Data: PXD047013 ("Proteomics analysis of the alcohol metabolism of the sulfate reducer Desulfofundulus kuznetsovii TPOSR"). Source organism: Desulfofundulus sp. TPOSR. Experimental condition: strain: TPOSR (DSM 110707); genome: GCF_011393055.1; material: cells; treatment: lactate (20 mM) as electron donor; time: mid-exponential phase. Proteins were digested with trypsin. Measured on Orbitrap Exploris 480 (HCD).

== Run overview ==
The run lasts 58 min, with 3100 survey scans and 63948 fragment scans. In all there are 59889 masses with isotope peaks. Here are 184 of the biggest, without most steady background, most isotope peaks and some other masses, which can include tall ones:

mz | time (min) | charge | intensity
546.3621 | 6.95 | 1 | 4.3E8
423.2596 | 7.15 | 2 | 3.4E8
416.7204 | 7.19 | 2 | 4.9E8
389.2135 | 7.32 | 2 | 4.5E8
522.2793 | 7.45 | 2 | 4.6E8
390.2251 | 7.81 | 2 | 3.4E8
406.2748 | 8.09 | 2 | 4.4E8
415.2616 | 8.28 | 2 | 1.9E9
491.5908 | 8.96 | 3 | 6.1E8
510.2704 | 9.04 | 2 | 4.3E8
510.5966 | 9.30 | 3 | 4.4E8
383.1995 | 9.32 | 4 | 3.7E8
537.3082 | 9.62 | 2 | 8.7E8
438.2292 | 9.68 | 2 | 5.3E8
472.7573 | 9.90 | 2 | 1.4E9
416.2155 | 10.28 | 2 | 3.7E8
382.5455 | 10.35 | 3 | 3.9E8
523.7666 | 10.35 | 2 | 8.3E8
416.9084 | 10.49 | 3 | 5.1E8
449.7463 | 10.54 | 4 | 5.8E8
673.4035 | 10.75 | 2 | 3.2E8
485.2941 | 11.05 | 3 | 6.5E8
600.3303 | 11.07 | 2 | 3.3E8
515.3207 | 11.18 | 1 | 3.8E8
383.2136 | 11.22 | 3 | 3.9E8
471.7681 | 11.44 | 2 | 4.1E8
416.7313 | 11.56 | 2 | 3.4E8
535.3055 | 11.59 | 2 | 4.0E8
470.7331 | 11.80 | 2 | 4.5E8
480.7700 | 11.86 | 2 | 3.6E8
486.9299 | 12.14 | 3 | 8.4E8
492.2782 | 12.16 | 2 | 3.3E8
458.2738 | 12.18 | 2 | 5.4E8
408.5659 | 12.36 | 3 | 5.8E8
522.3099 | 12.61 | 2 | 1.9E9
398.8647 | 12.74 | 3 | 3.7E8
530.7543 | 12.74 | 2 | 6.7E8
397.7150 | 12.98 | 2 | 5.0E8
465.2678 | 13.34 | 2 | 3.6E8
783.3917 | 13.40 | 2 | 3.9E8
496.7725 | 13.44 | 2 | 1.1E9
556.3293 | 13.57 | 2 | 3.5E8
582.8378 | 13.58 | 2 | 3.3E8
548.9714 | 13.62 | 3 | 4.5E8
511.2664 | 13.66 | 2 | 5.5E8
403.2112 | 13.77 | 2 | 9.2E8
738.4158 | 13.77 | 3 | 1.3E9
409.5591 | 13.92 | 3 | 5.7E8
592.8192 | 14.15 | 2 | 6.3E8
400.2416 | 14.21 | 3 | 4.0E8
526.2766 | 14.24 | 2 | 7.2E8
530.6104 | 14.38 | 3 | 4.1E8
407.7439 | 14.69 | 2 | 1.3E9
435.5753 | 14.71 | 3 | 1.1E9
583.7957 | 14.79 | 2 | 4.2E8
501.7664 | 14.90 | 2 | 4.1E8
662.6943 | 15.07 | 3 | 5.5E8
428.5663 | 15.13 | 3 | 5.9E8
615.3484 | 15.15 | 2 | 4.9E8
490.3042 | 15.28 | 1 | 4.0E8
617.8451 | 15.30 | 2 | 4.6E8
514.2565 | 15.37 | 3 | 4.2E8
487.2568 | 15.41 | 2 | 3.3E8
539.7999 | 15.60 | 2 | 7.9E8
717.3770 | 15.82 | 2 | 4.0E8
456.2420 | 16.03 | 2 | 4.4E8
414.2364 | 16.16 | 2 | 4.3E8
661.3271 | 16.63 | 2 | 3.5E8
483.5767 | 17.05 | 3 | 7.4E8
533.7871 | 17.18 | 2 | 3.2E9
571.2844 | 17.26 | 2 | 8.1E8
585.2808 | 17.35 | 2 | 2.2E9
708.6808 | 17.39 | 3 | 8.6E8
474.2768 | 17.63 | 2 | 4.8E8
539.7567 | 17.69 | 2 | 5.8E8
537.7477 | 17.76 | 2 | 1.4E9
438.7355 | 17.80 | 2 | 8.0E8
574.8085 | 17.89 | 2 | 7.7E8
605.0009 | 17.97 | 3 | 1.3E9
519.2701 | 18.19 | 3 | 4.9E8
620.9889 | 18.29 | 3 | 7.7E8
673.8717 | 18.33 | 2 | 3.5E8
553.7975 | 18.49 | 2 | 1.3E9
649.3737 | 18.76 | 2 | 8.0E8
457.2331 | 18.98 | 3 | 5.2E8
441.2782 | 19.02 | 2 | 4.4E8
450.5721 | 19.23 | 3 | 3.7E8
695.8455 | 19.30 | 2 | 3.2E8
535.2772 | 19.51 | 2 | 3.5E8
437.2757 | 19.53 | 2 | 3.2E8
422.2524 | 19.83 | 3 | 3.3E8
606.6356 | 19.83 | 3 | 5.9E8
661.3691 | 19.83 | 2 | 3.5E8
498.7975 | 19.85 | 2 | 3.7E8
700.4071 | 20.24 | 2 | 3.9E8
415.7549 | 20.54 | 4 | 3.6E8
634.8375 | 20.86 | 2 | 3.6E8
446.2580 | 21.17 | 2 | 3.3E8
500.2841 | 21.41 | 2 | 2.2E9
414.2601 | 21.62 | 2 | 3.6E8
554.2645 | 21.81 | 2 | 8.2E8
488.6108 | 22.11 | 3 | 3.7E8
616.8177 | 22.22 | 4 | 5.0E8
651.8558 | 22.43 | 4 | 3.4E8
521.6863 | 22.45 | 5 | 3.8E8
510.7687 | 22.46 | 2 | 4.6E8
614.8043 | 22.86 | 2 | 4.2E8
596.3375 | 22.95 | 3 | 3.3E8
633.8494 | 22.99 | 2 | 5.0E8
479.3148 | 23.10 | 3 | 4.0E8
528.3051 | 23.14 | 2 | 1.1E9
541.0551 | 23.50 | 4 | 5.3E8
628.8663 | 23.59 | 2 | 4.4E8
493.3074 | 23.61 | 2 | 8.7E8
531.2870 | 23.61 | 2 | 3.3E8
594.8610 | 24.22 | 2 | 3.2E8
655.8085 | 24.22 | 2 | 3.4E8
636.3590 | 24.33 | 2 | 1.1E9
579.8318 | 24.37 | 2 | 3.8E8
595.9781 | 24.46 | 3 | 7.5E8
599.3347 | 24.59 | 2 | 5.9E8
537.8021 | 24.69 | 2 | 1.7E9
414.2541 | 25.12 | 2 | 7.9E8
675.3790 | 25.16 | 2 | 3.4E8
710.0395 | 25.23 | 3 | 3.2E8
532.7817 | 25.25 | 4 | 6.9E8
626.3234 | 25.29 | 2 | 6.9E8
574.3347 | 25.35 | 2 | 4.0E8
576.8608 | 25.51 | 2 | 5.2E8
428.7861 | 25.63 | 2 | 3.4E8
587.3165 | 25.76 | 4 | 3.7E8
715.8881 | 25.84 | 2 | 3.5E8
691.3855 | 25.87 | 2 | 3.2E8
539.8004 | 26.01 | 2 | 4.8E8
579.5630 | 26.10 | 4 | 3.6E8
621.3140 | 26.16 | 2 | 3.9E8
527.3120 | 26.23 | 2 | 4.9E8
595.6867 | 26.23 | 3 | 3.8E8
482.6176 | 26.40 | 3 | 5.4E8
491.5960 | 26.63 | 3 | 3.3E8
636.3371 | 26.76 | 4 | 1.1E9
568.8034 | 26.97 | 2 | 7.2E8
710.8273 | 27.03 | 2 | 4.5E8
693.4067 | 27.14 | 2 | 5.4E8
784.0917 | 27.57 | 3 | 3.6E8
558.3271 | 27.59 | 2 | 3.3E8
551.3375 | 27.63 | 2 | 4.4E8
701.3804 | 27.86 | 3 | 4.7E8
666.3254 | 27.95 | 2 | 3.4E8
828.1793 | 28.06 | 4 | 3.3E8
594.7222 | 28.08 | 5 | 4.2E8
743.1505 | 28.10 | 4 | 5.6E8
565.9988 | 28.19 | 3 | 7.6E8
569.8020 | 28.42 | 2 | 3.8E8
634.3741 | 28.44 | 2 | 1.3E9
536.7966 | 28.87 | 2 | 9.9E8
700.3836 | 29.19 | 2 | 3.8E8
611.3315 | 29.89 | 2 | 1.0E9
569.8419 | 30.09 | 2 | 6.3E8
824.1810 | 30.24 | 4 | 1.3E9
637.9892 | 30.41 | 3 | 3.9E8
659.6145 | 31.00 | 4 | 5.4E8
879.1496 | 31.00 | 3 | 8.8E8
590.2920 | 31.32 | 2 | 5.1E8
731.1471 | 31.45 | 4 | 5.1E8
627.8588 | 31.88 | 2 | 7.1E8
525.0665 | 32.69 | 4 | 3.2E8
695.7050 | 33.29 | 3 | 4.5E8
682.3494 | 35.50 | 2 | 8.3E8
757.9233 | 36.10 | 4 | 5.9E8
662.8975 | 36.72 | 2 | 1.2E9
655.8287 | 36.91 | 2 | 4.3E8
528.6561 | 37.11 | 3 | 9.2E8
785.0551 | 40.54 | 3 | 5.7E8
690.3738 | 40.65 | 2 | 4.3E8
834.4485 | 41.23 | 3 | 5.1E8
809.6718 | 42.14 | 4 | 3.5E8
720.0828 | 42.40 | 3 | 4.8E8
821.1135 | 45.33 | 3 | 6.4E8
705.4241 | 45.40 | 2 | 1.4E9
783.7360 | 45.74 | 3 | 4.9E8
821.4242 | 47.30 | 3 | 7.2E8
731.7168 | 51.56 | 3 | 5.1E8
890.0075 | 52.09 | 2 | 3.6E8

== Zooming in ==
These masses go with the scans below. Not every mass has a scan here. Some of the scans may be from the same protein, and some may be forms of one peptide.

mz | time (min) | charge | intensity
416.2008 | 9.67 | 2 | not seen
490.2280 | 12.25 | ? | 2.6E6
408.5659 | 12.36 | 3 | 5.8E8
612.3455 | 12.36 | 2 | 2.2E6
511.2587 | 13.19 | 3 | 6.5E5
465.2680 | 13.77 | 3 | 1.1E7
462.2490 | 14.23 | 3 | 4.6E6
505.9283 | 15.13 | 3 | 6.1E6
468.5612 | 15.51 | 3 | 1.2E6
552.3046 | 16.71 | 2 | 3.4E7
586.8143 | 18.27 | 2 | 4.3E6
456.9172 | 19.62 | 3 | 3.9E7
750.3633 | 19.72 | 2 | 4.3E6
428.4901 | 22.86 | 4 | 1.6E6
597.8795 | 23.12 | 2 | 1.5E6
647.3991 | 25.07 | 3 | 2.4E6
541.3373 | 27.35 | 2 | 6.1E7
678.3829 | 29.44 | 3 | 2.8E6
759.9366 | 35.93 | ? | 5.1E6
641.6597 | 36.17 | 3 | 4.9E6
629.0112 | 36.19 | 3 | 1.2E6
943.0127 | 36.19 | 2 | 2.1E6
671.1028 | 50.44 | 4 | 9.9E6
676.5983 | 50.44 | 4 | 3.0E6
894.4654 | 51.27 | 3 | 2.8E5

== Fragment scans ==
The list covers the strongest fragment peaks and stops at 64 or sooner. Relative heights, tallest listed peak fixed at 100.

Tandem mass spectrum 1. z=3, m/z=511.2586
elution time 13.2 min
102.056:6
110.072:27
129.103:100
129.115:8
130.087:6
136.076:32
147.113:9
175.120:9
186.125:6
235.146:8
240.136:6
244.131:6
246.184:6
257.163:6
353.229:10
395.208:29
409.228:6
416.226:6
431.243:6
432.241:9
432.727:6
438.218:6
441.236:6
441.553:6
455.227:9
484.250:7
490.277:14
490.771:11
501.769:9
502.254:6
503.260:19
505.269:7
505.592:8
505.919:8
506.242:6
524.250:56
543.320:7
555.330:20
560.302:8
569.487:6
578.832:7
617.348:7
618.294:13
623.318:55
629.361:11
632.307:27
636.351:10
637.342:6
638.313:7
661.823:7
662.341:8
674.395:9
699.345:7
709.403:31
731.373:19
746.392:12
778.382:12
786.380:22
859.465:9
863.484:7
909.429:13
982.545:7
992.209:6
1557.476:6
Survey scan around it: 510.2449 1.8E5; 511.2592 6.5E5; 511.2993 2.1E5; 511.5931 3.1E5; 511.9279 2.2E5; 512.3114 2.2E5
Call: KQM[Oxidation]VDKYVEYGR, very strong
From: DUF2680 domain-containing protein (GFC01_02765, A0A6N7IMM3, Desulfofundulus thermobenzoicus)
Fragment assignments:
102.06	immonium E
129.12	immonium R
136.08	immonium Y
175.12	y1+
240.14	b2-NH3+
257.16	b2+
395.21	y3+
455.23	b7++
503.26	b4+
505.59	precursor-NH3+++
506.24	y4-H2O+
524.25	y4+
618.29	b5+
623.32	y5+
638.31	y10++
746.39	b6+
786.38	y6+

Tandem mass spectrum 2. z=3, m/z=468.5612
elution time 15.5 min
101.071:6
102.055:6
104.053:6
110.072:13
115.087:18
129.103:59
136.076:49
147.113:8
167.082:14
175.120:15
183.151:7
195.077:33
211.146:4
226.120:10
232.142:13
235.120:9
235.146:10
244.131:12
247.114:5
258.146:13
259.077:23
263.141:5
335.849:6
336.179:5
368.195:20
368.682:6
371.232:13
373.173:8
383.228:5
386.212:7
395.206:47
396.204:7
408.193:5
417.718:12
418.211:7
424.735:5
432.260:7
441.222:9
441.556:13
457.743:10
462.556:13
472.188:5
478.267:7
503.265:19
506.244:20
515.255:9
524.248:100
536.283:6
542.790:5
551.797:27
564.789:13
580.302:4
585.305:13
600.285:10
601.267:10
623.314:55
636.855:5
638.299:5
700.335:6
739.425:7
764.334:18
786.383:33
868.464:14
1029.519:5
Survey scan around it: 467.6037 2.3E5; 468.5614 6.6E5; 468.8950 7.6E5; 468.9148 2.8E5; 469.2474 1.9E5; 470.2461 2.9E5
Against scan 1, the neutral mass is about 128.09 Da lighter. Shared peaks include scan 1's y1+, y3+, y4+, y5+ and y6+.
Call: QM[Oxidation]VDKYVEYGR, very strong
From: DUF2680 domain-containing protein (GFC01_02765, A0A6N7IMM3, Desulfofundulus thermobenzoicus)
Fragment assignments:
101.07	a1+
102.06	immonium E
104.05	immonium M
136.08	immonium Y
175.12	y1+
232.14	y2+
235.15	int. YV-CO
244.13	int. DK
247.11	int. M[Oxidation]V
259.08	b2-NH3+
263.14	int. YV
395.21	y3+
457.74	y7++
462.56	precursor-H2O+++
472.19	b4-H2O+
506.24	y4-H2O+
515.26	y8++
524.25	y4+
564.79	y9++
600.29	b5-H2O+
601.27	b5-NH3+
623.31	y5+
764.33	b6-NH3+
786.38	y6+

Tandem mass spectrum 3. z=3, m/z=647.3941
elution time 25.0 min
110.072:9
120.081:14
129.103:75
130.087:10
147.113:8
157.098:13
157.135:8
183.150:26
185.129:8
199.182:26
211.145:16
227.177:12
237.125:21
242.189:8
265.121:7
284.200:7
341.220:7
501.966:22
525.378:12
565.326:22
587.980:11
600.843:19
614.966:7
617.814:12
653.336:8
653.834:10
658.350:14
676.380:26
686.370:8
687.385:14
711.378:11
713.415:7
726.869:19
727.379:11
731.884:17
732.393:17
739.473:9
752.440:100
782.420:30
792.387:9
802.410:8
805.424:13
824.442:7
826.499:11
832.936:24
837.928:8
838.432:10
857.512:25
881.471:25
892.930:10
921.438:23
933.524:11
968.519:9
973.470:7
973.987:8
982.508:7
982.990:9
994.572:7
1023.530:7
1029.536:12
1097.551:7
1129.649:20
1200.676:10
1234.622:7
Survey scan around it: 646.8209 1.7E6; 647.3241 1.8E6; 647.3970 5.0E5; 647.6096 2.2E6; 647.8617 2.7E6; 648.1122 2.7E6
Call: ILPIPAIEVSKKELHPR, weak
From: Ketoisovalerate oxidoreductase (GFC01_08270, A0A6N7IQB5, Desulfofundulus thermobenzoicus), if the peptide is right
Fragment assignments:
110.07	immonium H
199.18	a2+
227.18	b2+
752.44	y13++
826.50	b15-NH3++
857.51	y15++
994.57	y8+
Another precursor seems to contribute: IKAIVVDSPTTFDAPVKEPERFK [z=4] - y1+ 147.11, b2+ 242.19, b5+ 525.38, y5+ 676.38, b7+ 739.47, y6+ 805.42, y10+ 1200.68

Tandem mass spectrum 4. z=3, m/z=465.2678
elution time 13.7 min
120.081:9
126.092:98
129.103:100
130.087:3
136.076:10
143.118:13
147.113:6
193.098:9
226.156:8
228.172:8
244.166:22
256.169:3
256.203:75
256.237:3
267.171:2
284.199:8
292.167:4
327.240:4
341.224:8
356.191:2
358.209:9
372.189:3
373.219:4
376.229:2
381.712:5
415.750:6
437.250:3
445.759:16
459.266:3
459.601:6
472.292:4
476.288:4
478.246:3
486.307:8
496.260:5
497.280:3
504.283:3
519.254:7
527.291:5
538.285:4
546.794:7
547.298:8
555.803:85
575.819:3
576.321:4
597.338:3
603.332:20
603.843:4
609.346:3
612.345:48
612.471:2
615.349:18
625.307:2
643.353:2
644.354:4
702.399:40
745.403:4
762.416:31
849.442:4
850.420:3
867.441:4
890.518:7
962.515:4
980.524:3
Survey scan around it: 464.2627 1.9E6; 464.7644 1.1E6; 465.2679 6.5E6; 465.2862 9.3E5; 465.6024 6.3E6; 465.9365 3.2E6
Call: K[Acetyl]LGYKFEKNPK, very strong
From: a variant or close relative of Ketoisovalerate oxidoreductase (GFC01_08270, A0A6N7IQB5, Desulfofundulus thermobenzoicus)
Fragment assignments:
120.08	immonium F
126.09	immonium K(ac)-NH3
129.10	y1-H2O+
130.09	y1-NH3+
136.08	immonium Y
143.12	a1+
147.11	y1+
226.16	y2-H2O+
244.17	y2+
256.20	a2+
267.17	b2-NH3+
284.20	b2+
292.17	int. YK
358.21	y3+
372.19	int. EKN
381.71	y6++
437.25	y7-NH3++
445.76	y7++
459.27	precursor-H2O+++
476.29	a4+
486.31	y4+
496.26	int. GYKF
504.28	b4+
519.25	int. FEKN
527.29	y8++
546.79	y9-H2O++
547.30	y9-H2O++ iso1
555.80	y9++
575.82	b9++
576.32	b9++ iso1
597.34	y5-H2O+
612.35	y10++
615.35	y5+
762.42	y6+
890.52	y7+

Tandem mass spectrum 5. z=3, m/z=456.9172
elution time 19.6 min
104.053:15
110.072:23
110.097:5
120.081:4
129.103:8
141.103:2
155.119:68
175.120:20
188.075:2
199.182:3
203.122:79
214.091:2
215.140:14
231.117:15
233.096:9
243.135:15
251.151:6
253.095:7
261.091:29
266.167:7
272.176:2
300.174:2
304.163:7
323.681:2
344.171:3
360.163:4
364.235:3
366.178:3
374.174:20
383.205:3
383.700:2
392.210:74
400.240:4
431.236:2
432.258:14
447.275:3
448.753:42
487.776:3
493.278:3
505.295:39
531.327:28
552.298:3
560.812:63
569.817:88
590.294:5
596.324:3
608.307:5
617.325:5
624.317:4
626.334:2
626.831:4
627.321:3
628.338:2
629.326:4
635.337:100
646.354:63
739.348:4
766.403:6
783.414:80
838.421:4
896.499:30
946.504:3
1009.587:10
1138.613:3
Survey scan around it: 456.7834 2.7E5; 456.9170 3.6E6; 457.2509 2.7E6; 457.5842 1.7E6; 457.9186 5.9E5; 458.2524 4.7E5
Call: VMELLHDVKER, very strong
From: Ribosome-binding factor A (rbfA, A0A1M6B4Y1, Desulfofundulus thermosubterraneus)
Fragment assignments:
104.05	immonium M
110.07	immonium H
175.12	y1+
203.12	a2+
215.14	int. EL-CO
231.12	b2+
233.10	int. ME-CO
243.14	int. EL
251.15	int. LH
253.10	int. HD
261.09	int. ME
266.17	y4++
304.16	y2+
323.68	y5++
360.16	b3+
364.24	int. LLH
366.18	int. LHD
374.17	int. MEL
383.21	y6-H2O++
383.70	y6-NH3++
392.21	y6++
432.26	y3+
448.75	y7++
493.28	int. ELLH
505.30	y8++
531.33	y4+
560.81	y9-H2O++
569.82	y9++
626.33	y10-H2O++
628.34	y5-H2O+
629.33	y5-NH3+
635.34	y10++
646.35	y5+
783.41	y6+
838.42	b7+
896.50	y7+
1009.59	y8+

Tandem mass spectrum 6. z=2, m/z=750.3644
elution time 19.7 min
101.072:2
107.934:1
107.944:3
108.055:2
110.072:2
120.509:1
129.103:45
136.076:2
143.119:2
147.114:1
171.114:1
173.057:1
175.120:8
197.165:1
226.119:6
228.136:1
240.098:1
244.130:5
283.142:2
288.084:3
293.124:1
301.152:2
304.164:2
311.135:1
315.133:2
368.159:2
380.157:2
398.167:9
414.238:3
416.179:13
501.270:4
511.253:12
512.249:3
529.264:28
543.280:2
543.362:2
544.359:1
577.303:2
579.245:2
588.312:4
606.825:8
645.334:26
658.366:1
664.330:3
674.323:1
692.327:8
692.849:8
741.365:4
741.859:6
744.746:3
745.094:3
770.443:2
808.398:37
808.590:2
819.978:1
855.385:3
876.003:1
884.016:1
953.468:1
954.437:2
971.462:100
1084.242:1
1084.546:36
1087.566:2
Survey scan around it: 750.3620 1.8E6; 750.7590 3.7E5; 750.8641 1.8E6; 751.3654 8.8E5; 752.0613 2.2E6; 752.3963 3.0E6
Call: KDDGLSDVYQGFR, moderate
Fragment assignments:
101.07	immonium Q
136.08	immonium Y
143.12	int. GL-CO
171.11	int. GL
173.06	int. DG
175.12	y1+
226.12	b2-H2O+
244.13	b2+
288.08	int. DDG
398.17	b4-H2O+
416.18	b4+
501.27	a5+
511.25	b5-H2O+
529.26	b5+
741.37	precursor-H2O++
954.44	y8-NH3+
971.46	y8+
1084.55	y9+

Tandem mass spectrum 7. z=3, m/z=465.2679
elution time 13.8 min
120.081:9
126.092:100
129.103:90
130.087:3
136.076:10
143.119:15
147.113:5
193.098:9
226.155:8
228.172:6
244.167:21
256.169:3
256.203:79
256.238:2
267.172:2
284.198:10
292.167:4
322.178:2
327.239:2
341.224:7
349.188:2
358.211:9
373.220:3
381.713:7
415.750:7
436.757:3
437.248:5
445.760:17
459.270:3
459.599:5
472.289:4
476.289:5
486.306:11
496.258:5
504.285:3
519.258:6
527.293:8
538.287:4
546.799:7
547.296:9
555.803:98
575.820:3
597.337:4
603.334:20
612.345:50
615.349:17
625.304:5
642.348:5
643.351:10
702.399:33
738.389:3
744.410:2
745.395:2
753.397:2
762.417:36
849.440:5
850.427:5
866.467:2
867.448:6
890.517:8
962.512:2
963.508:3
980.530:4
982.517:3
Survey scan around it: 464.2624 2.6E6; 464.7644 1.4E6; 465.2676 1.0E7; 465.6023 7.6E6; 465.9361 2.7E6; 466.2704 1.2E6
Same precursor as scan 4 and at about the same time. The peaks in common include scan 4's y5+, y6+, y6++, y7+, y7++, y8++, y9++ and y10++.
Call: K[Acetyl]LGYKFEKNPK, very strong
From: a variant or close relative of Ketoisovalerate oxidoreductase (GFC01_08270, A0A6N7IQB5, Desulfofundulus thermobenzoicus)
Fragment assignments:
120.08	immonium F
126.09	immonium K(ac)-NH3
129.10	y1-H2O+
130.09	y1-NH3+
136.08	immonium Y
143.12	a1+
147.11	y1+
226.16	y2-H2O+
244.17	y2+
256.20	a2+
267.17	b2-NH3+
284.20	b2+
292.17	int. YK
349.19	int. GYK
358.21	y3+
381.71	y6++
436.76	y7-H2O++
437.25	y7-NH3++
445.76	y7++
459.27	precursor-H2O+++
476.29	a4+
486.31	y4+
496.26	int. GYKF
504.29	b4+
519.26	int. FEKN
527.29	y8++
546.80	y9-H2O++
547.30	y9-NH3++
555.80	y9++
575.82	b9++
597.34	y5-H2O+
612.35	y10++
615.35	y5+
744.41	y6-H2O+
745.40	y6-NH3+
762.42	y6+
890.52	y7+

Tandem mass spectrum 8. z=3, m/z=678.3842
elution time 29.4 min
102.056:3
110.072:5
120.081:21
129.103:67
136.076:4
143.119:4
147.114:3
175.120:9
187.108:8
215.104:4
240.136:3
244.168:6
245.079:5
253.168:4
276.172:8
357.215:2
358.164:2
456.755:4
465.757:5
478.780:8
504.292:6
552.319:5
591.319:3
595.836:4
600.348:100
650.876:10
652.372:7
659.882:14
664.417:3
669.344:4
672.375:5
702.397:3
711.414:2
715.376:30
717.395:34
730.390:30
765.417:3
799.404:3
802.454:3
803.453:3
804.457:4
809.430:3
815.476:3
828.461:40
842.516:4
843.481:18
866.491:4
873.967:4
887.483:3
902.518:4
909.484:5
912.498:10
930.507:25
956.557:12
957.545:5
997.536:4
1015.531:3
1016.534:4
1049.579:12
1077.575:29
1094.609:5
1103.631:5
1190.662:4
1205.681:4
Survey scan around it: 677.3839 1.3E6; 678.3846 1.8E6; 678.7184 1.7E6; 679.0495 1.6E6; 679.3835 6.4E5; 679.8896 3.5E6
Call: LRYAPEISFKLDPSIQR, very strong
From: Ribosome-binding factor A (rbfA, A0A1M6B4Y1, Desulfofundulus thermosubterraneus)
Fragment assignments:
102.06	immonium E
120.08	immonium F
136.08	immonium Y
175.12	y1+
253.17	b2-NH3+
276.17	int. FK
357.22	int. KLD
456.76	b8-H2O++
465.76	b8++
478.78	y8++
504.29	b4+
552.32	y9++
595.84	y10++
600.35	y5+
650.88	b11-H2O++
652.37	y11++
659.88	b11++
672.38	precursor-H2O+++
702.40	a6+
715.38	y6+
717.40	b12++
730.39	b6+
765.42	y13++
809.43	b14++
815.48	a7+
828.46	y7+
843.48	b7+
873.97	y15-NH3++
902.52	a8+
912.50	b8-H2O+
930.51	b8+
956.56	y8+
1049.58	a9+
1077.58	b9+
1103.63	y9+
1190.66	y10+
1205.68	b10+

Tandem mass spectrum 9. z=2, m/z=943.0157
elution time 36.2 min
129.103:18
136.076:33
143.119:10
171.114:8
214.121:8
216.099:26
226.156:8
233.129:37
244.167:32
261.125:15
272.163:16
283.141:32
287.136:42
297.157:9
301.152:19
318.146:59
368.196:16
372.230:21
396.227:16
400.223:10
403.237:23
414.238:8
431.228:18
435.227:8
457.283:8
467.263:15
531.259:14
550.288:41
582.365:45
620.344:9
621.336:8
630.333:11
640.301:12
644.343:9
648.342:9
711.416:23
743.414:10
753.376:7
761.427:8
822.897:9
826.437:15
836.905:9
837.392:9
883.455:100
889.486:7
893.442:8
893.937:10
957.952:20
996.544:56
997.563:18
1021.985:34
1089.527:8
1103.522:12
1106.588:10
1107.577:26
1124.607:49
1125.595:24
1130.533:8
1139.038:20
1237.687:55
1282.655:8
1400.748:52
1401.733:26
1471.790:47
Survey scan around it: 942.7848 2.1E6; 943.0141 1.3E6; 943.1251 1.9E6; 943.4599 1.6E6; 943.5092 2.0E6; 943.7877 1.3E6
Call: GGVSIAYLQIGDEPIGAPK, very strong
From: Ketoisovalerate oxidoreductase (GFC01_08270, A0A6N7IQB5, Desulfofundulus thermobenzoicus)
Fragment assignments:
129.10	y1-H2O+
136.08	immonium Y
143.12	int. IG-CO
171.11	int. IG
214.12	b3+
226.16	y2-H2O+
244.17	y2+
272.16	int. SIA
283.14	b4-H2O+
301.15	b4+
372.23	y4+
396.23	b5-H2O+
414.24	b5+
435.23	int. SIAY
467.26	b6-H2O+
582.37	y6+
620.34	a7+
630.33	b7-H2O+
648.34	b7+
711.42	y7+
743.41	b8-H2O+
761.43	b8+
826.44	y8+
883.46	y9+
889.49	b9+
996.54	y10+
1106.59	y11-H2O+
1107.58	y11-NH3+
1124.61	y11+
1237.69	y12+
1400.75	y13+
1471.79	y14+

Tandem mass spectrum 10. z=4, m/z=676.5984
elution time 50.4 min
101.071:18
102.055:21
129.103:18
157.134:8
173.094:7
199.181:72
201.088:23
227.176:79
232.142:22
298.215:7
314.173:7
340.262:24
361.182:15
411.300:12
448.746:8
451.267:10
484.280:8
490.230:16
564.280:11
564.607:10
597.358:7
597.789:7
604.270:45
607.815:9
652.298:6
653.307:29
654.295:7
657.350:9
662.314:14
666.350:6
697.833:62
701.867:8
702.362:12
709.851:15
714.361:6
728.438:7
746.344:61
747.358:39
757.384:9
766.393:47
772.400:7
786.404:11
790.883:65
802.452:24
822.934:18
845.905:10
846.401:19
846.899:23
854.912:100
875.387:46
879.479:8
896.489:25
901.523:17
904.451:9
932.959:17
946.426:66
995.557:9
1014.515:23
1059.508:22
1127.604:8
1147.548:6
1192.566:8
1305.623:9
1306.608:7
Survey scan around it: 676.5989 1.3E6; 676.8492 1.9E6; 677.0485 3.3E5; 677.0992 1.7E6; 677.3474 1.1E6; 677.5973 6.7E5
Call: ILLAGEGGQGVQSVAEILAEAANEEGR + a sodium ion in place of a proton (+21.982 Da) (site open), weak / ILLAGEGGQGVQSVAEIIAEAANEEGR with a sodium ion in place of a proton (+21.982 Da) (unlocalised), weak
The sequence fits with Ile and with Leu.
From: Ketoisovalerate oxidoreductase (GFC01_08270, A0A6N7IQB5, Desulfofundulus thermobenzoicus)
Fragment assignments for the leading candidate:
101.07	immonium Q
102.06	immonium E
173.09	int. AE-CO
199.18	a2+
201.09	int. AE
227.18	b2+
232.14	y2+
298.22	int. LLA
314.17	int. LAE
340.26	b3+
361.18	y3+
411.30	b4+
490.23	y4+
597.36	b6+
604.27	y5+
653.31	y12-H2O++
662.31	y12++
697.83	y13++
746.34	y7+
747.36	y14++
790.88	y15++
845.91	y16-H2O++
846.40	y16-NH3++
846.90	y16-NH3++ iso1
854.91	y16++
875.39	y8+
896.49	b10+
904.45	y17++
932.96	y18++
946.43	y9+
995.56	b11+
1059.51	y10+
1305.62	y12-H2O+
1306.61	y12-NH3+

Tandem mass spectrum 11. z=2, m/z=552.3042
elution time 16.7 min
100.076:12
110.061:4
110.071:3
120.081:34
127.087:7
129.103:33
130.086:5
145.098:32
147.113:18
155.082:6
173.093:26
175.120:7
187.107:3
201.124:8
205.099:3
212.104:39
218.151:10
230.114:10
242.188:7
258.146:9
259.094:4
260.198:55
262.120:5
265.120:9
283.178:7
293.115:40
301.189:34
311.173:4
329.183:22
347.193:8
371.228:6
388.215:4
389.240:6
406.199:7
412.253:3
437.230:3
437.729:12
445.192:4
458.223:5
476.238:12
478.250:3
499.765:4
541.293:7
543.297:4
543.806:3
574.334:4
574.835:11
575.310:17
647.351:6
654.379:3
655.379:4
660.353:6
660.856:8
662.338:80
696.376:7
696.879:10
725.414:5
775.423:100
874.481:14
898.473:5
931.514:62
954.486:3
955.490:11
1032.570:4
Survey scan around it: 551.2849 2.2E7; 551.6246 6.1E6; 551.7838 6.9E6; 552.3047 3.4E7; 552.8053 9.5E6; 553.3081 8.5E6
Call: ATGVISVEEAK, very strong
From: a variant or close relative of Ketoisovalerate oxidoreductase (GFC01_08270, A0A6N7IQB5, Desulfofundulus thermobenzoicus)
Fragment assignments:
129.10	y1-H2O+
130.09	y1-NH3+
145.10	a2+
147.11	y1+
155.08	b2-H2O+
173.09	b2+
187.11	int. SV
201.12	y2-NH3+
212.10	b3-H2O+
218.15	y2+
230.11	b3+
258.15	int. TGV
259.09	int. EE
301.19	a4+
311.17	b4-H2O+
329.18	b4+
347.19	y3+
371.23	int. TGVI
388.22	y7++
445.19	int. SVEE
458.22	y4-H2O+
476.24	y4+
543.30	precursor-H2O++
575.31	y5+
662.34	y6+
775.42	y7+
931.51	y9+
1032.57	y10+

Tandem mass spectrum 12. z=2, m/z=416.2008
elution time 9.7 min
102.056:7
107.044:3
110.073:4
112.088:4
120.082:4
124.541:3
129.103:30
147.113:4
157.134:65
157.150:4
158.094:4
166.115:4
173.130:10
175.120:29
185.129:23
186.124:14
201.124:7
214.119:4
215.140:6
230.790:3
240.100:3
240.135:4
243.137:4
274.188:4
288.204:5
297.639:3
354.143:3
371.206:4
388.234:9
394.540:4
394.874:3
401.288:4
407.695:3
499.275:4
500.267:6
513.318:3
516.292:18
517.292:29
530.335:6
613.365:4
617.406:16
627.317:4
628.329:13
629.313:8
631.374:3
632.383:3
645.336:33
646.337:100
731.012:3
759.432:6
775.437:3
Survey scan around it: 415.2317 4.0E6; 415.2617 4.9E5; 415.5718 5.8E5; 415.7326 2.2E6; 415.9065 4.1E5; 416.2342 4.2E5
Call: no confident match

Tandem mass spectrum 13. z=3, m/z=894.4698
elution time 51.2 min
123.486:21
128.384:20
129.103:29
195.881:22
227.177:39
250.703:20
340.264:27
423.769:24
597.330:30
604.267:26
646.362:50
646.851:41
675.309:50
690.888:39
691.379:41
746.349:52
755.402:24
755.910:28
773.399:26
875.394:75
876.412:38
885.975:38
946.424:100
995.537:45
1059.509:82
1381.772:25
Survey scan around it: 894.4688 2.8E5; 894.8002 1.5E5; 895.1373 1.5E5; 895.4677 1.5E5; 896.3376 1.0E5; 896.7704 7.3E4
Call: ILLAGEGGQGVQSVAEILAEAANEEGR, weak / ILLAGEGGQGVQSVAEIIAEAANEEGR, weak
The sequence fits with Ile and with Leu.
From: Ketoisovalerate oxidoreductase (GFC01_08270, A0A6N7IQB5, Desulfofundulus thermobenzoicus)
Fragment assignments for the leading candidate:
227.18	b2+
340.26	b3+
604.27	y5+
675.31	y6+
746.35	y7+
875.39	y8+
946.42	y9+
995.54	b11+
1059.51	y10+

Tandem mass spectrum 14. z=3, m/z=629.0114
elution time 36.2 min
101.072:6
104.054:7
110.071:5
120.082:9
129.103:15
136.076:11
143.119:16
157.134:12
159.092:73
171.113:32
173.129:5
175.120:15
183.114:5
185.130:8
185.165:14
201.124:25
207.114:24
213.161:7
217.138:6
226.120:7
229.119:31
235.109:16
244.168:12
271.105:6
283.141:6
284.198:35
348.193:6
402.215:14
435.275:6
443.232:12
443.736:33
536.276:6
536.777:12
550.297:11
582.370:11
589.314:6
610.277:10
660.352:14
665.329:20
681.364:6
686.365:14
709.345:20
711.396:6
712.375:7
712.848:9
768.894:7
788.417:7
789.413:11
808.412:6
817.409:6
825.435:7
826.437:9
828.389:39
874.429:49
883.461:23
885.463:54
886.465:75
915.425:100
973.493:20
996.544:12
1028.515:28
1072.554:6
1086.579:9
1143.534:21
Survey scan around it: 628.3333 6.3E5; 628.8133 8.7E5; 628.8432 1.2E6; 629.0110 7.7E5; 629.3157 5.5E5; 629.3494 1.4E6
Same neutral mass as scan 9, in a different charge state and at about the same time. Recurring here: that scan's y2+, y6+, y8+, y9+ and y10+.
Call: GGVSIAYLQIGDEPIGAPK, strong
From: Ketoisovalerate oxidoreductase (GFC01_08270, A0A6N7IQB5, Desulfofundulus thermobenzoicus)
Fragment assignments:
101.07	immonium Q
129.10	y1-H2O+
136.08	immonium Y
244.17	y2+
283.14	b4-H2O+
582.37	y6+
826.44	y8+
883.46	y9+
996.54	y10+
Another precursor seems to contribute: ALWPQAVWER [z=2] - y1+ 175.12, b2+ 185.13, y4+ 589.31, y5+ 660.35, y6+ 788.42, y7+ 885.46

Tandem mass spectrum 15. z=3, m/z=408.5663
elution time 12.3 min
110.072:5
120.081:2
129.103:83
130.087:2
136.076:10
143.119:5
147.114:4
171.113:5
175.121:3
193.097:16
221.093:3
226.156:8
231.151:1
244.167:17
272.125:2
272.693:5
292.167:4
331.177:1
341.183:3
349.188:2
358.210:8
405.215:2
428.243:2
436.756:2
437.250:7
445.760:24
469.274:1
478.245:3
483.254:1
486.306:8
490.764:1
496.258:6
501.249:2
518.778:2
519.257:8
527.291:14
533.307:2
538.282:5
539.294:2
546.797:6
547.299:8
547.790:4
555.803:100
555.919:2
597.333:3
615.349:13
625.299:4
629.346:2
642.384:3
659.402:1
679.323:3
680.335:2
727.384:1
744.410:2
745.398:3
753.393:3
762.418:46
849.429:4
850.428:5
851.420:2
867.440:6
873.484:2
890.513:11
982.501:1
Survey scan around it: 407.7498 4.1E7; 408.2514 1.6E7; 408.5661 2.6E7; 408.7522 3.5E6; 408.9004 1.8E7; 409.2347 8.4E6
Compared with scan 4, this peptide measures about 170.10 Da lighter. Recurring here: scan 4's y3+, y4+, y5+, y6+, y7+, y7++, y8++ and y9++. Shifted by that mass, divided by the ion's charge: scan 4's b9++ to 490.76 (b8++ here).
Call: LGYKFEKNPK, very strong
From: a variant or close relative of Ketoisovalerate oxidoreductase (GFC01_08270, A0A6N7IQB5, Desulfofundulus thermobenzoicus)
Fragment assignments:
120.08	immonium F
129.10	y1-H2O+
130.09	y1-NH3+
136.08	immonium Y
143.12	a2+
147.11	y1+
171.11	b2+
193.10	int. GY-CO
221.09	int. GY
226.16	y2-H2O+
244.17	y2+
292.17	int. YK
341.18	y3-NH3+
349.19	int. GYK
358.21	y3+
405.22	int. KFE
436.76	y7-H2O++
437.25	y7-NH3++
445.76	y7++
469.27	y4-NH3+
486.31	y4+
490.76	b8++
496.26	int. GYKF
518.78	y8-NH3++
519.26	int. FEKN
527.29	y8++
533.31	int. KFEK
539.29	b9++
546.80	y9-H2O++
555.80	y9++
597.33	y5-H2O+
615.35	y5+
744.41	y6-H2O+
745.40	y6-NH3+
762.42	y6+
873.48	y7-NH3+
890.51	y7+

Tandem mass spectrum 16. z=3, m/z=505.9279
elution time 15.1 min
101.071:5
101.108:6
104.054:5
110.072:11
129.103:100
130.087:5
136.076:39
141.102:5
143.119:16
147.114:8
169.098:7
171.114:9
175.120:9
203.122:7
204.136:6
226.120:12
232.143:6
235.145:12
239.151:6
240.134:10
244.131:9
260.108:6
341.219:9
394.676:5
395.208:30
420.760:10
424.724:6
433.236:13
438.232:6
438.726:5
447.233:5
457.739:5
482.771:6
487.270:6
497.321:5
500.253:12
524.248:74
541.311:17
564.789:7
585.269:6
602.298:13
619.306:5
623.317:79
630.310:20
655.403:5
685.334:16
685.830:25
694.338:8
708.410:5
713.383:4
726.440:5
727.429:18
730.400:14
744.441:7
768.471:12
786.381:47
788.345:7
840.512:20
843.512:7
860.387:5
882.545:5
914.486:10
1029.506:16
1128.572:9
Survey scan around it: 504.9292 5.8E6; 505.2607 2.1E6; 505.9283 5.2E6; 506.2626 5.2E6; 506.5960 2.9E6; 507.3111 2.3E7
Relative to scan 1, this peptide measures about 15.99 Da lighter. The peaks in common include scan 1's y1+, y3+, y4+, y5+ and y6+. Moved by the same mass, divided by the ion's charge: that scan's b4+ to 487.27, b5+ to 602.30, b6+ to 730.40, b7++ to 447.23, y10++ to 630.31.
Call: KQMVDKYVEYGR, very strong
From: DUF2680 domain-containing protein (GFC01_02765, A0A6N7IMM3, Desulfofundulus thermobenzoicus)
Fragment assignments:
101.07	immonium Q
101.11	a1+
104.05	immonium M
136.08	immonium Y
175.12	y1+
232.14	y2+
239.15	b2-H2O+
240.13	b2-NH3+
244.13	int. DK
260.11	int. QM
395.21	y3+
438.23	b7-H2O++
447.23	b7++
457.74	y7++
487.27	b4+
500.25	precursor-NH3+++
524.25	y4+
564.79	y9++
585.27	b5-NH3+
602.30	b5+
623.32	y5+
630.31	y10++
685.33	y11-H2O++
685.83	y11-NH3++
694.34	y11++
730.40	b6+
786.38	y6+
914.49	y7+
1029.51	y8+
1128.57	y9+

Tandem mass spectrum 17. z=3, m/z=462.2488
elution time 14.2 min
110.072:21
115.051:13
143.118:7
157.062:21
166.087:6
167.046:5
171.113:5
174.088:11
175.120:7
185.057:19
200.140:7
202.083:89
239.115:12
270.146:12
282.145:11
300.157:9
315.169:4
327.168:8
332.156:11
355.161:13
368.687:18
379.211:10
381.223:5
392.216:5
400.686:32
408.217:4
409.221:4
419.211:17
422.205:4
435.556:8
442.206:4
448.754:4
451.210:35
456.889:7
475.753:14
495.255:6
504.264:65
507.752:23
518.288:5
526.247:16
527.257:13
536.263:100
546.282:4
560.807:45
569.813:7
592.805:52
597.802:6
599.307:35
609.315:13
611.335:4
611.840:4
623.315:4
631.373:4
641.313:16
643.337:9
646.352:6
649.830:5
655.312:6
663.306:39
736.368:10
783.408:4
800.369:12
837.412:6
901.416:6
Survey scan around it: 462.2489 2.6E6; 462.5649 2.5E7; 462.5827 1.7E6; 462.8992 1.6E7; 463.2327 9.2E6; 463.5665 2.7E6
Compared with scan 5, this peptide measures about 15.99 Da heavier. Recurring here: that scan's y1+, y5+, y6+, y6++, y7++ and y9++. Shifted by that mass, divided by the ion's charge: scan 5's y10++ to 643.34.
Call: VM[Oxidation]ELLHDVKER, strong
From: Ribosome-binding factor A (rbfA, A0A1M6B4Y1, Desulfofundulus thermosubterraneus)
Fragment assignments:
110.07	immonium H
175.12	y1+
315.17	y5-NH3++
392.22	y6++
448.75	y7++
560.81	y9-H2O++
569.81	y9++
611.34	y10-CH4SO++
611.84	y10-CH4SO++ iso1
643.34	y10++
646.35	y5+
783.41	y6+
Another precursor seems to contribute: SNLGLTHHM[Oxidation]FGR [z=3] - b2+ 202.08, y3+ 379.21, y4+ 526.25, y5+ 663.31, y6+ 800.37, y7+ 901.42

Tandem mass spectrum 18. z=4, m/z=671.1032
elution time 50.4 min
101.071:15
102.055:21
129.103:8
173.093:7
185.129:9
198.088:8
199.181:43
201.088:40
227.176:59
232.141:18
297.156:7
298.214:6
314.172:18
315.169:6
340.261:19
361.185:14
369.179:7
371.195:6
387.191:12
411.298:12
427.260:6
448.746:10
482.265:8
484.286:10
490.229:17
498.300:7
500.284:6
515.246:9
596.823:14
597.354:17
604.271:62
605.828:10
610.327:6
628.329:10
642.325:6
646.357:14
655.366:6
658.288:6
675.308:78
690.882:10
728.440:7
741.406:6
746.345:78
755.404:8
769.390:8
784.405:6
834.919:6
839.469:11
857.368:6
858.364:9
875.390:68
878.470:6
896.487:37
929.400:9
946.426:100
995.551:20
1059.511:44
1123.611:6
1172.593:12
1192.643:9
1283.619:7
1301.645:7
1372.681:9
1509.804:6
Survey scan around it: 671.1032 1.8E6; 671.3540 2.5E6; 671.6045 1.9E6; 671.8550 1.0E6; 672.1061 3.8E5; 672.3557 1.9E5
Call: ILLAGEGGQGVQSVAEILAEAANEEGR, weak / ILLAGEGGQGVQSVAEIIAEAANEEGR, weak
The sequence fits with Ile and with Leu.
From: Ketoisovalerate oxidoreductase (GFC01_08270, A0A6N7IQB5, Desulfofundulus thermobenzoicus)
Fragment assignments for the leading candidate:
101.07	immonium Q
102.06	immonium E
173.09	int. AE-CO
185.13	int. LA
199.18	a2+
201.09	int. AE
227.18	b2+
232.14	y2+
297.16	int. VQS-H2O
298.21	int. LLA
314.17	int. AEI
315.17	int. VQS
340.26	b3+
361.19	y3+
371.20	int. LAGE
387.19	int. SVAE
411.30	b4+
427.26	int. AEIL
490.23	y4+
604.27	y5+
658.29	y6-NH3+
675.31	y6+
746.35	y7+
834.92	y16-H2O++
839.47	b9+
858.36	y8-NH3+
875.39	y8+
878.47	b10-H2O+
896.49	b10+
929.40	y9-NH3+
946.43	y9+
995.55	b11+
1059.51	y10+
1123.61	b12+
1172.59	y11+
1192.64	b13-H2O+
1283.62	y12-H2O+
1301.65	y12+
1372.68	y13+
1509.80	b16+

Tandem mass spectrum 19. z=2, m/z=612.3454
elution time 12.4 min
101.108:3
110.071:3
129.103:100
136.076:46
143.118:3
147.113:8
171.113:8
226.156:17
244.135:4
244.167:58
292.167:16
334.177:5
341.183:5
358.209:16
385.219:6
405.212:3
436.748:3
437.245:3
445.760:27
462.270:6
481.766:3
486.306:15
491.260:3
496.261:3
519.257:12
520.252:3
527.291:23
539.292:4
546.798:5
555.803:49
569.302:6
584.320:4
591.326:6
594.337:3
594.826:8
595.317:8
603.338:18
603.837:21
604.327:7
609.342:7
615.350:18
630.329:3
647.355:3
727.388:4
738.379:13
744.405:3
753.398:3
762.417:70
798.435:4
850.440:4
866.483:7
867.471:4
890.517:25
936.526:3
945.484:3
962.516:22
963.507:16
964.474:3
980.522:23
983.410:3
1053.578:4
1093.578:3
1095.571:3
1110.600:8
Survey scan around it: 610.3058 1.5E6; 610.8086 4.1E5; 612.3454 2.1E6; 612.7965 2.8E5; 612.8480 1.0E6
Same neutral mass as scan 15, in a different charge state and at about the same time. Recurring here: scan 15's y3+, y4+, y5+, y6+, y7+, y7++, y8++ and y9++.
Call: LGYKFEKNPK, very strong
From: a variant or close relative of Ketoisovalerate oxidoreductase (GFC01_08270, A0A6N7IQB5, Desulfofundulus thermobenzoicus)
Fragment assignments:
101.11	immonium K
129.10	y1-H2O+
136.08	immonium Y
143.12	a2+
147.11	y1+
171.11	b2+
226.16	y2-H2O+
244.17	y2+
292.17	int. YK
334.18	b3+
341.18	y3-NH3+
358.21	y3+
405.21	int. KFE
437.25	y7-NH3++
445.76	y7++
462.27	b4+
486.31	y4+
496.26	int. GYKF
519.26	int. FEKN
527.29	y8++
539.29	b9++
546.80	y9-H2O++
555.80	y9++
591.33	b5-H2O+
603.34	precursor-H2O++
603.84	precursor-NH3++
609.34	b5+
615.35	y5+
738.38	b6+
744.41	y6-H2O+
762.42	y6+
866.48	b7+
890.52	y7+
962.52	b8-H2O+
980.52	b8+
1053.58	y8+
1093.58	y9-NH3+
1110.60	y9+

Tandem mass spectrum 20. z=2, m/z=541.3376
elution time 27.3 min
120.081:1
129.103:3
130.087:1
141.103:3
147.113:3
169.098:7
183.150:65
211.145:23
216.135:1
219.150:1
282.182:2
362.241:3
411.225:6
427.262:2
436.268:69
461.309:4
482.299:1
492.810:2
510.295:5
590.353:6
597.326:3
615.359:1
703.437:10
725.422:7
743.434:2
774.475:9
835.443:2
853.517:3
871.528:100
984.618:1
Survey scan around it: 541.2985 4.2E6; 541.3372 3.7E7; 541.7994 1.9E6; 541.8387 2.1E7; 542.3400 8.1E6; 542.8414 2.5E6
Call: PIPAIEVSKK, very strong
From: Ketoisovalerate oxidoreductase (GFC01_08270, A0A6N7IQB5, Desulfofundulus thermobenzoicus)
Fragment assignments:
129.10	y1-H2O+
130.09	y1-NH3+
141.10	int. PA-CO
147.11	y1+
169.10	int. PA
183.15	a2+
211.15	b2+
216.14	int. SK
282.18	int. IPA
362.24	y3+
411.23	int. PAIE
427.26	y8-H2O++
436.27	y8++
461.31	y4+
492.81	y9++
510.30	int. PAIEV
590.35	y5+
597.33	int. PAIEVS
703.44	y6+
774.48	y7+
853.52	y8-H2O+
871.53	y8+
984.62	y9+

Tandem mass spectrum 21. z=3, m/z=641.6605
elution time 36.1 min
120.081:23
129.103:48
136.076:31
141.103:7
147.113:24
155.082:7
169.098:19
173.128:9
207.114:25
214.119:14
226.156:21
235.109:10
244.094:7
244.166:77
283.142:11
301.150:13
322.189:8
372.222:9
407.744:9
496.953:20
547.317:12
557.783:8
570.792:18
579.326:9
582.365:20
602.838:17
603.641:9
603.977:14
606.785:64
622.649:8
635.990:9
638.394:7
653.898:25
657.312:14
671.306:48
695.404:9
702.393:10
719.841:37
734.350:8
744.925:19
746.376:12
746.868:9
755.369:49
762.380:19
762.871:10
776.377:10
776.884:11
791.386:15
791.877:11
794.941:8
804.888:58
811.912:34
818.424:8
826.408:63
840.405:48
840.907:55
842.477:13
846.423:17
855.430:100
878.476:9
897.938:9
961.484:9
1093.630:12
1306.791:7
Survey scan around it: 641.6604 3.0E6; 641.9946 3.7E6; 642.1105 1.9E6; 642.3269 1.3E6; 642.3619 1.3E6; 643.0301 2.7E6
Call: GGVSIAYLQIGDEPIGAPK plus a calcium ion in place of two protons (+37.947 Da), site not determined, weak
From: Ketoisovalerate oxidoreductase (GFC01_08270, A0A6N7IQB5, Desulfofundulus thermobenzoicus), if the peptide is right
Fragment assignments:
129.10	y1-H2O+
136.08	immonium Y
147.11	y1+
214.12	b3+
226.16	y2-H2O+
244.17	y2+
283.14	b4-H2O+
301.15	b4+
372.22	y4+
582.37	y6+
603.64	y17+++
603.98	y17+++ iso1
622.65	y18+++
635.99	precursor-NH3+++
719.84	y13++
755.37	y14++
811.91	y15++
846.42	y16-H2O++
855.43	y16++

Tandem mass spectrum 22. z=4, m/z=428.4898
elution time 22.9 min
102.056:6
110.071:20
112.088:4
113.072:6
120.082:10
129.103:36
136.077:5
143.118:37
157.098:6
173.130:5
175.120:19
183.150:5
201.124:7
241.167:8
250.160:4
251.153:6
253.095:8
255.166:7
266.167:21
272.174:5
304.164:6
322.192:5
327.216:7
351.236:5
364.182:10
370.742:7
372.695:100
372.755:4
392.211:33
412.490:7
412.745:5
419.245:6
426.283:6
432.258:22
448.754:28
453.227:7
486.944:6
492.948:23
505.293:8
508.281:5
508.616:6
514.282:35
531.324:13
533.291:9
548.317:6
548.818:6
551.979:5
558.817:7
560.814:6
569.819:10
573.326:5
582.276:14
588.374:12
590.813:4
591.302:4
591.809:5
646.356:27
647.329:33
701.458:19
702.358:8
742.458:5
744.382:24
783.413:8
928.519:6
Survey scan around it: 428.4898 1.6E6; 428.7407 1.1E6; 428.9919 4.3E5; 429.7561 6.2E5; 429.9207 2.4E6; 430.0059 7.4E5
Against scan 17, this peptide measures about 326.21 Da heavier. Shared peaks include scan 17's y1+, y5+, y6+, y6++, y7++ and y9++.
Call: GIRVM[Oxidation]ELLHDVKER, very strong
From: Ribosome-binding factor A (rbfA, A0A1M6B4Y1, Desulfofundulus thermosubterraneus)
Fragment assignments:
102.06	immonium E
110.07	immonium H
112.09	immonium R-NH3
143.12	a2+
175.12	y1+
251.15	int. LH
253.10	int. HD
266.17	y4++
304.16	y2+
327.22	b3+
392.21	y6++
412.49	precursor-CH4SO++++
412.75	precursor-CH4SO++++ iso1
426.28	b4+
432.26	y3+
448.75	y7++
505.29	y8++
514.28	y12+++
531.32	y4+
533.29	b9++
551.98	y13+++
560.81	y9-H2O++
569.82	y9++
573.33	b5+
590.81	b10++
646.36	y5+
702.36	b6+
783.41	y6+
928.52	b8+

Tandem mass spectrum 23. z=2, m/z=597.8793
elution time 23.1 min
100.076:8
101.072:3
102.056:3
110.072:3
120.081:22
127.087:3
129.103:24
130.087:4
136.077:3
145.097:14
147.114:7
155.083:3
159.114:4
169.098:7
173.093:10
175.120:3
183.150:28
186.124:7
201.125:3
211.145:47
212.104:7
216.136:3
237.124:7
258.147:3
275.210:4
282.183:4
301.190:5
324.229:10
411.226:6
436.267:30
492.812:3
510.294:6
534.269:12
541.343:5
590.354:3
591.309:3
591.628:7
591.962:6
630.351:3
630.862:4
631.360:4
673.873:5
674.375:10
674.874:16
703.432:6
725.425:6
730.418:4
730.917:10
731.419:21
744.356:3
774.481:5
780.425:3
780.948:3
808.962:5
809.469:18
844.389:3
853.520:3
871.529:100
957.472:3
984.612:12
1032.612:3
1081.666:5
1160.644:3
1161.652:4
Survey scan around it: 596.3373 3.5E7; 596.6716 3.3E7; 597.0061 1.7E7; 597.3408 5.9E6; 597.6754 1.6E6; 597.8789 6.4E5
Against scan 20, the neutral mass is about 113.08 Da heavier. Recurring here: scan 20's y1+, y5+, y6+, y7+, y8+, y8++, y9+ and y9++. Moved by the same mass: scan 20's b2+ to 324.23 (b3+ here).
Call: LPIPAIEVSKK, very strong
From: Ketoisovalerate oxidoreductase (GFC01_08270, A0A6N7IQB5, Desulfofundulus thermobenzoicus)
Fragment assignments:
102.06	immonium E
129.10	y1-H2O+
130.09	y1-NH3+
147.11	y1+
169.10	int. PA
183.15	a2+
211.15	b2+
216.14	int. SK
275.21	y2+
282.18	int. IPA
324.23	b3+
411.23	int. PAIE
436.27	y8++
492.81	y9++
510.29	int. PAIEV
541.34	y10++
590.35	y5+
703.43	y6+
774.48	y7+
853.52	y8-H2O+
871.53	y8+
984.61	y9+
1081.67	y10+

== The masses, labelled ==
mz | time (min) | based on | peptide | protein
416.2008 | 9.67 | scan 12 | unlabelled | -
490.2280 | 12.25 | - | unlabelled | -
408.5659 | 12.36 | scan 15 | LGYKFEKNPK | a variant or close relative of Ketoisovalerate oxidoreductase (A0A6N7IQB5)
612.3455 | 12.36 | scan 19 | LGYKFEKNPK | a variant or close relative of Ketoisovalerate oxidoreductase (A0A6N7IQB5)
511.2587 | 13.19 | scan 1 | KQM[Oxidation]VDKYVEYGR | DUF2680 domain-containing protein (A0A6N7IMM3)
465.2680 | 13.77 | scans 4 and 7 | K[Acetyl]LGYKFEKNPK | a variant or close relative of Ketoisovalerate oxidoreductase (A0A6N7IQB5)
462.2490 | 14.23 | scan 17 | VM[Oxidation]ELLHDVKER | rbfA
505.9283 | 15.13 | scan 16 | KQMVDKYVEYGR | DUF2680 domain-containing protein (A0A6N7IMM3)
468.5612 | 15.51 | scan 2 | QM[Oxidation]VDKYVEYGR | DUF2680 domain-containing protein (A0A6N7IMM3)
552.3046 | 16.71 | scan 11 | ATGVISVEEAK | a variant or close relative of Ketoisovalerate oxidoreductase (A0A6N7IQB5)
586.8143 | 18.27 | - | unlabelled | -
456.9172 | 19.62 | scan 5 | VMELLHDVKER | rbfA
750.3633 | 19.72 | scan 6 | KDDGLSDVYQGFR (uncertain) | -
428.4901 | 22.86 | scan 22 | GIRVM[Oxidation]ELLHDVKER | rbfA
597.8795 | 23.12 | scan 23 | LPIPAIEVSKK | Ketoisovalerate oxidoreductase (A0A6N7IQB5)
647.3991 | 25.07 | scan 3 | ILPIPAIEVSKKELHPR (uncertain) | Ketoisovalerate oxidoreductase (A0A6N7IQB5), if the peptide is right
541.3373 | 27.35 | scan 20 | PIPAIEVSKK | Ketoisovalerate oxidoreductase (A0A6N7IQB5)
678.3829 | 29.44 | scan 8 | LRYAPEISFKLDPSIQR | rbfA
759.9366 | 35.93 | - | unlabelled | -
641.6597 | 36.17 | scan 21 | GGVSIAYLQIGDEPIGAPK plus a calcium ion in place of two protons (+37.947 Da), site not determined (only a guess) | Ketoisovalerate oxidoreductase (A0A6N7IQB5), if the peptide is right
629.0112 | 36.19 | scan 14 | GGVSIAYLQIGDEPIGAPK | Ketoisovalerate oxidoreductase (A0A6N7IQB5)
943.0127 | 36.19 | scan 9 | GGVSIAYLQIGDEPIGAPK | Ketoisovalerate oxidoreductase (A0A6N7IQB5)
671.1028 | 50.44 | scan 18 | ILLAGEGGQGVQSVAEILAEAANEEGR (I or L uncertain) | Ketoisovalerate oxidoreductase (A0A6N7IQB5)
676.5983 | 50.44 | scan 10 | ILLAGEGGQGVQSVAEILAEAANEEGR with a sodium ion in place of a proton (+21.982 Da) (unlocalised) (I or L uncertain) | Ketoisovalerate oxidoreductase (A0A6N7IQB5)
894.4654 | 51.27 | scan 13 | ILLAGEGGQGVQSVAEILAEAANEEGR (I or L uncertain) | Ketoisovalerate oxidoreductase (A0A6N7IQB5)

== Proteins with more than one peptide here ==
- Scans 1, 2 and 16: 2 peptides of DUF2680 domain-containing protein (GFC01_02765, A0A6N7IMM3, Desulfofundulus thermobenzoicus). These scans cover residues 49-60 of its 135 residues.
- Scans 4, 7, 9, 10, 11, 13, 14, 15, 18, 19, 20 and 23: 7 peptides of Ketoisovalerate oxidoreductase (GFC01_08270, A0A6N7IQB5, Desulfofundulus thermobenzoicus) or of its close relatives. Scans 3 and 21 may belong here too.
- Scans 5, 8, 17 and 22: 3 peptides of Ribosome-binding factor A (rbfA, A0A1M6B4Y1, Desulfofundulus thermosubterraneus). These scans cover residues 83-113 of its 119 residues.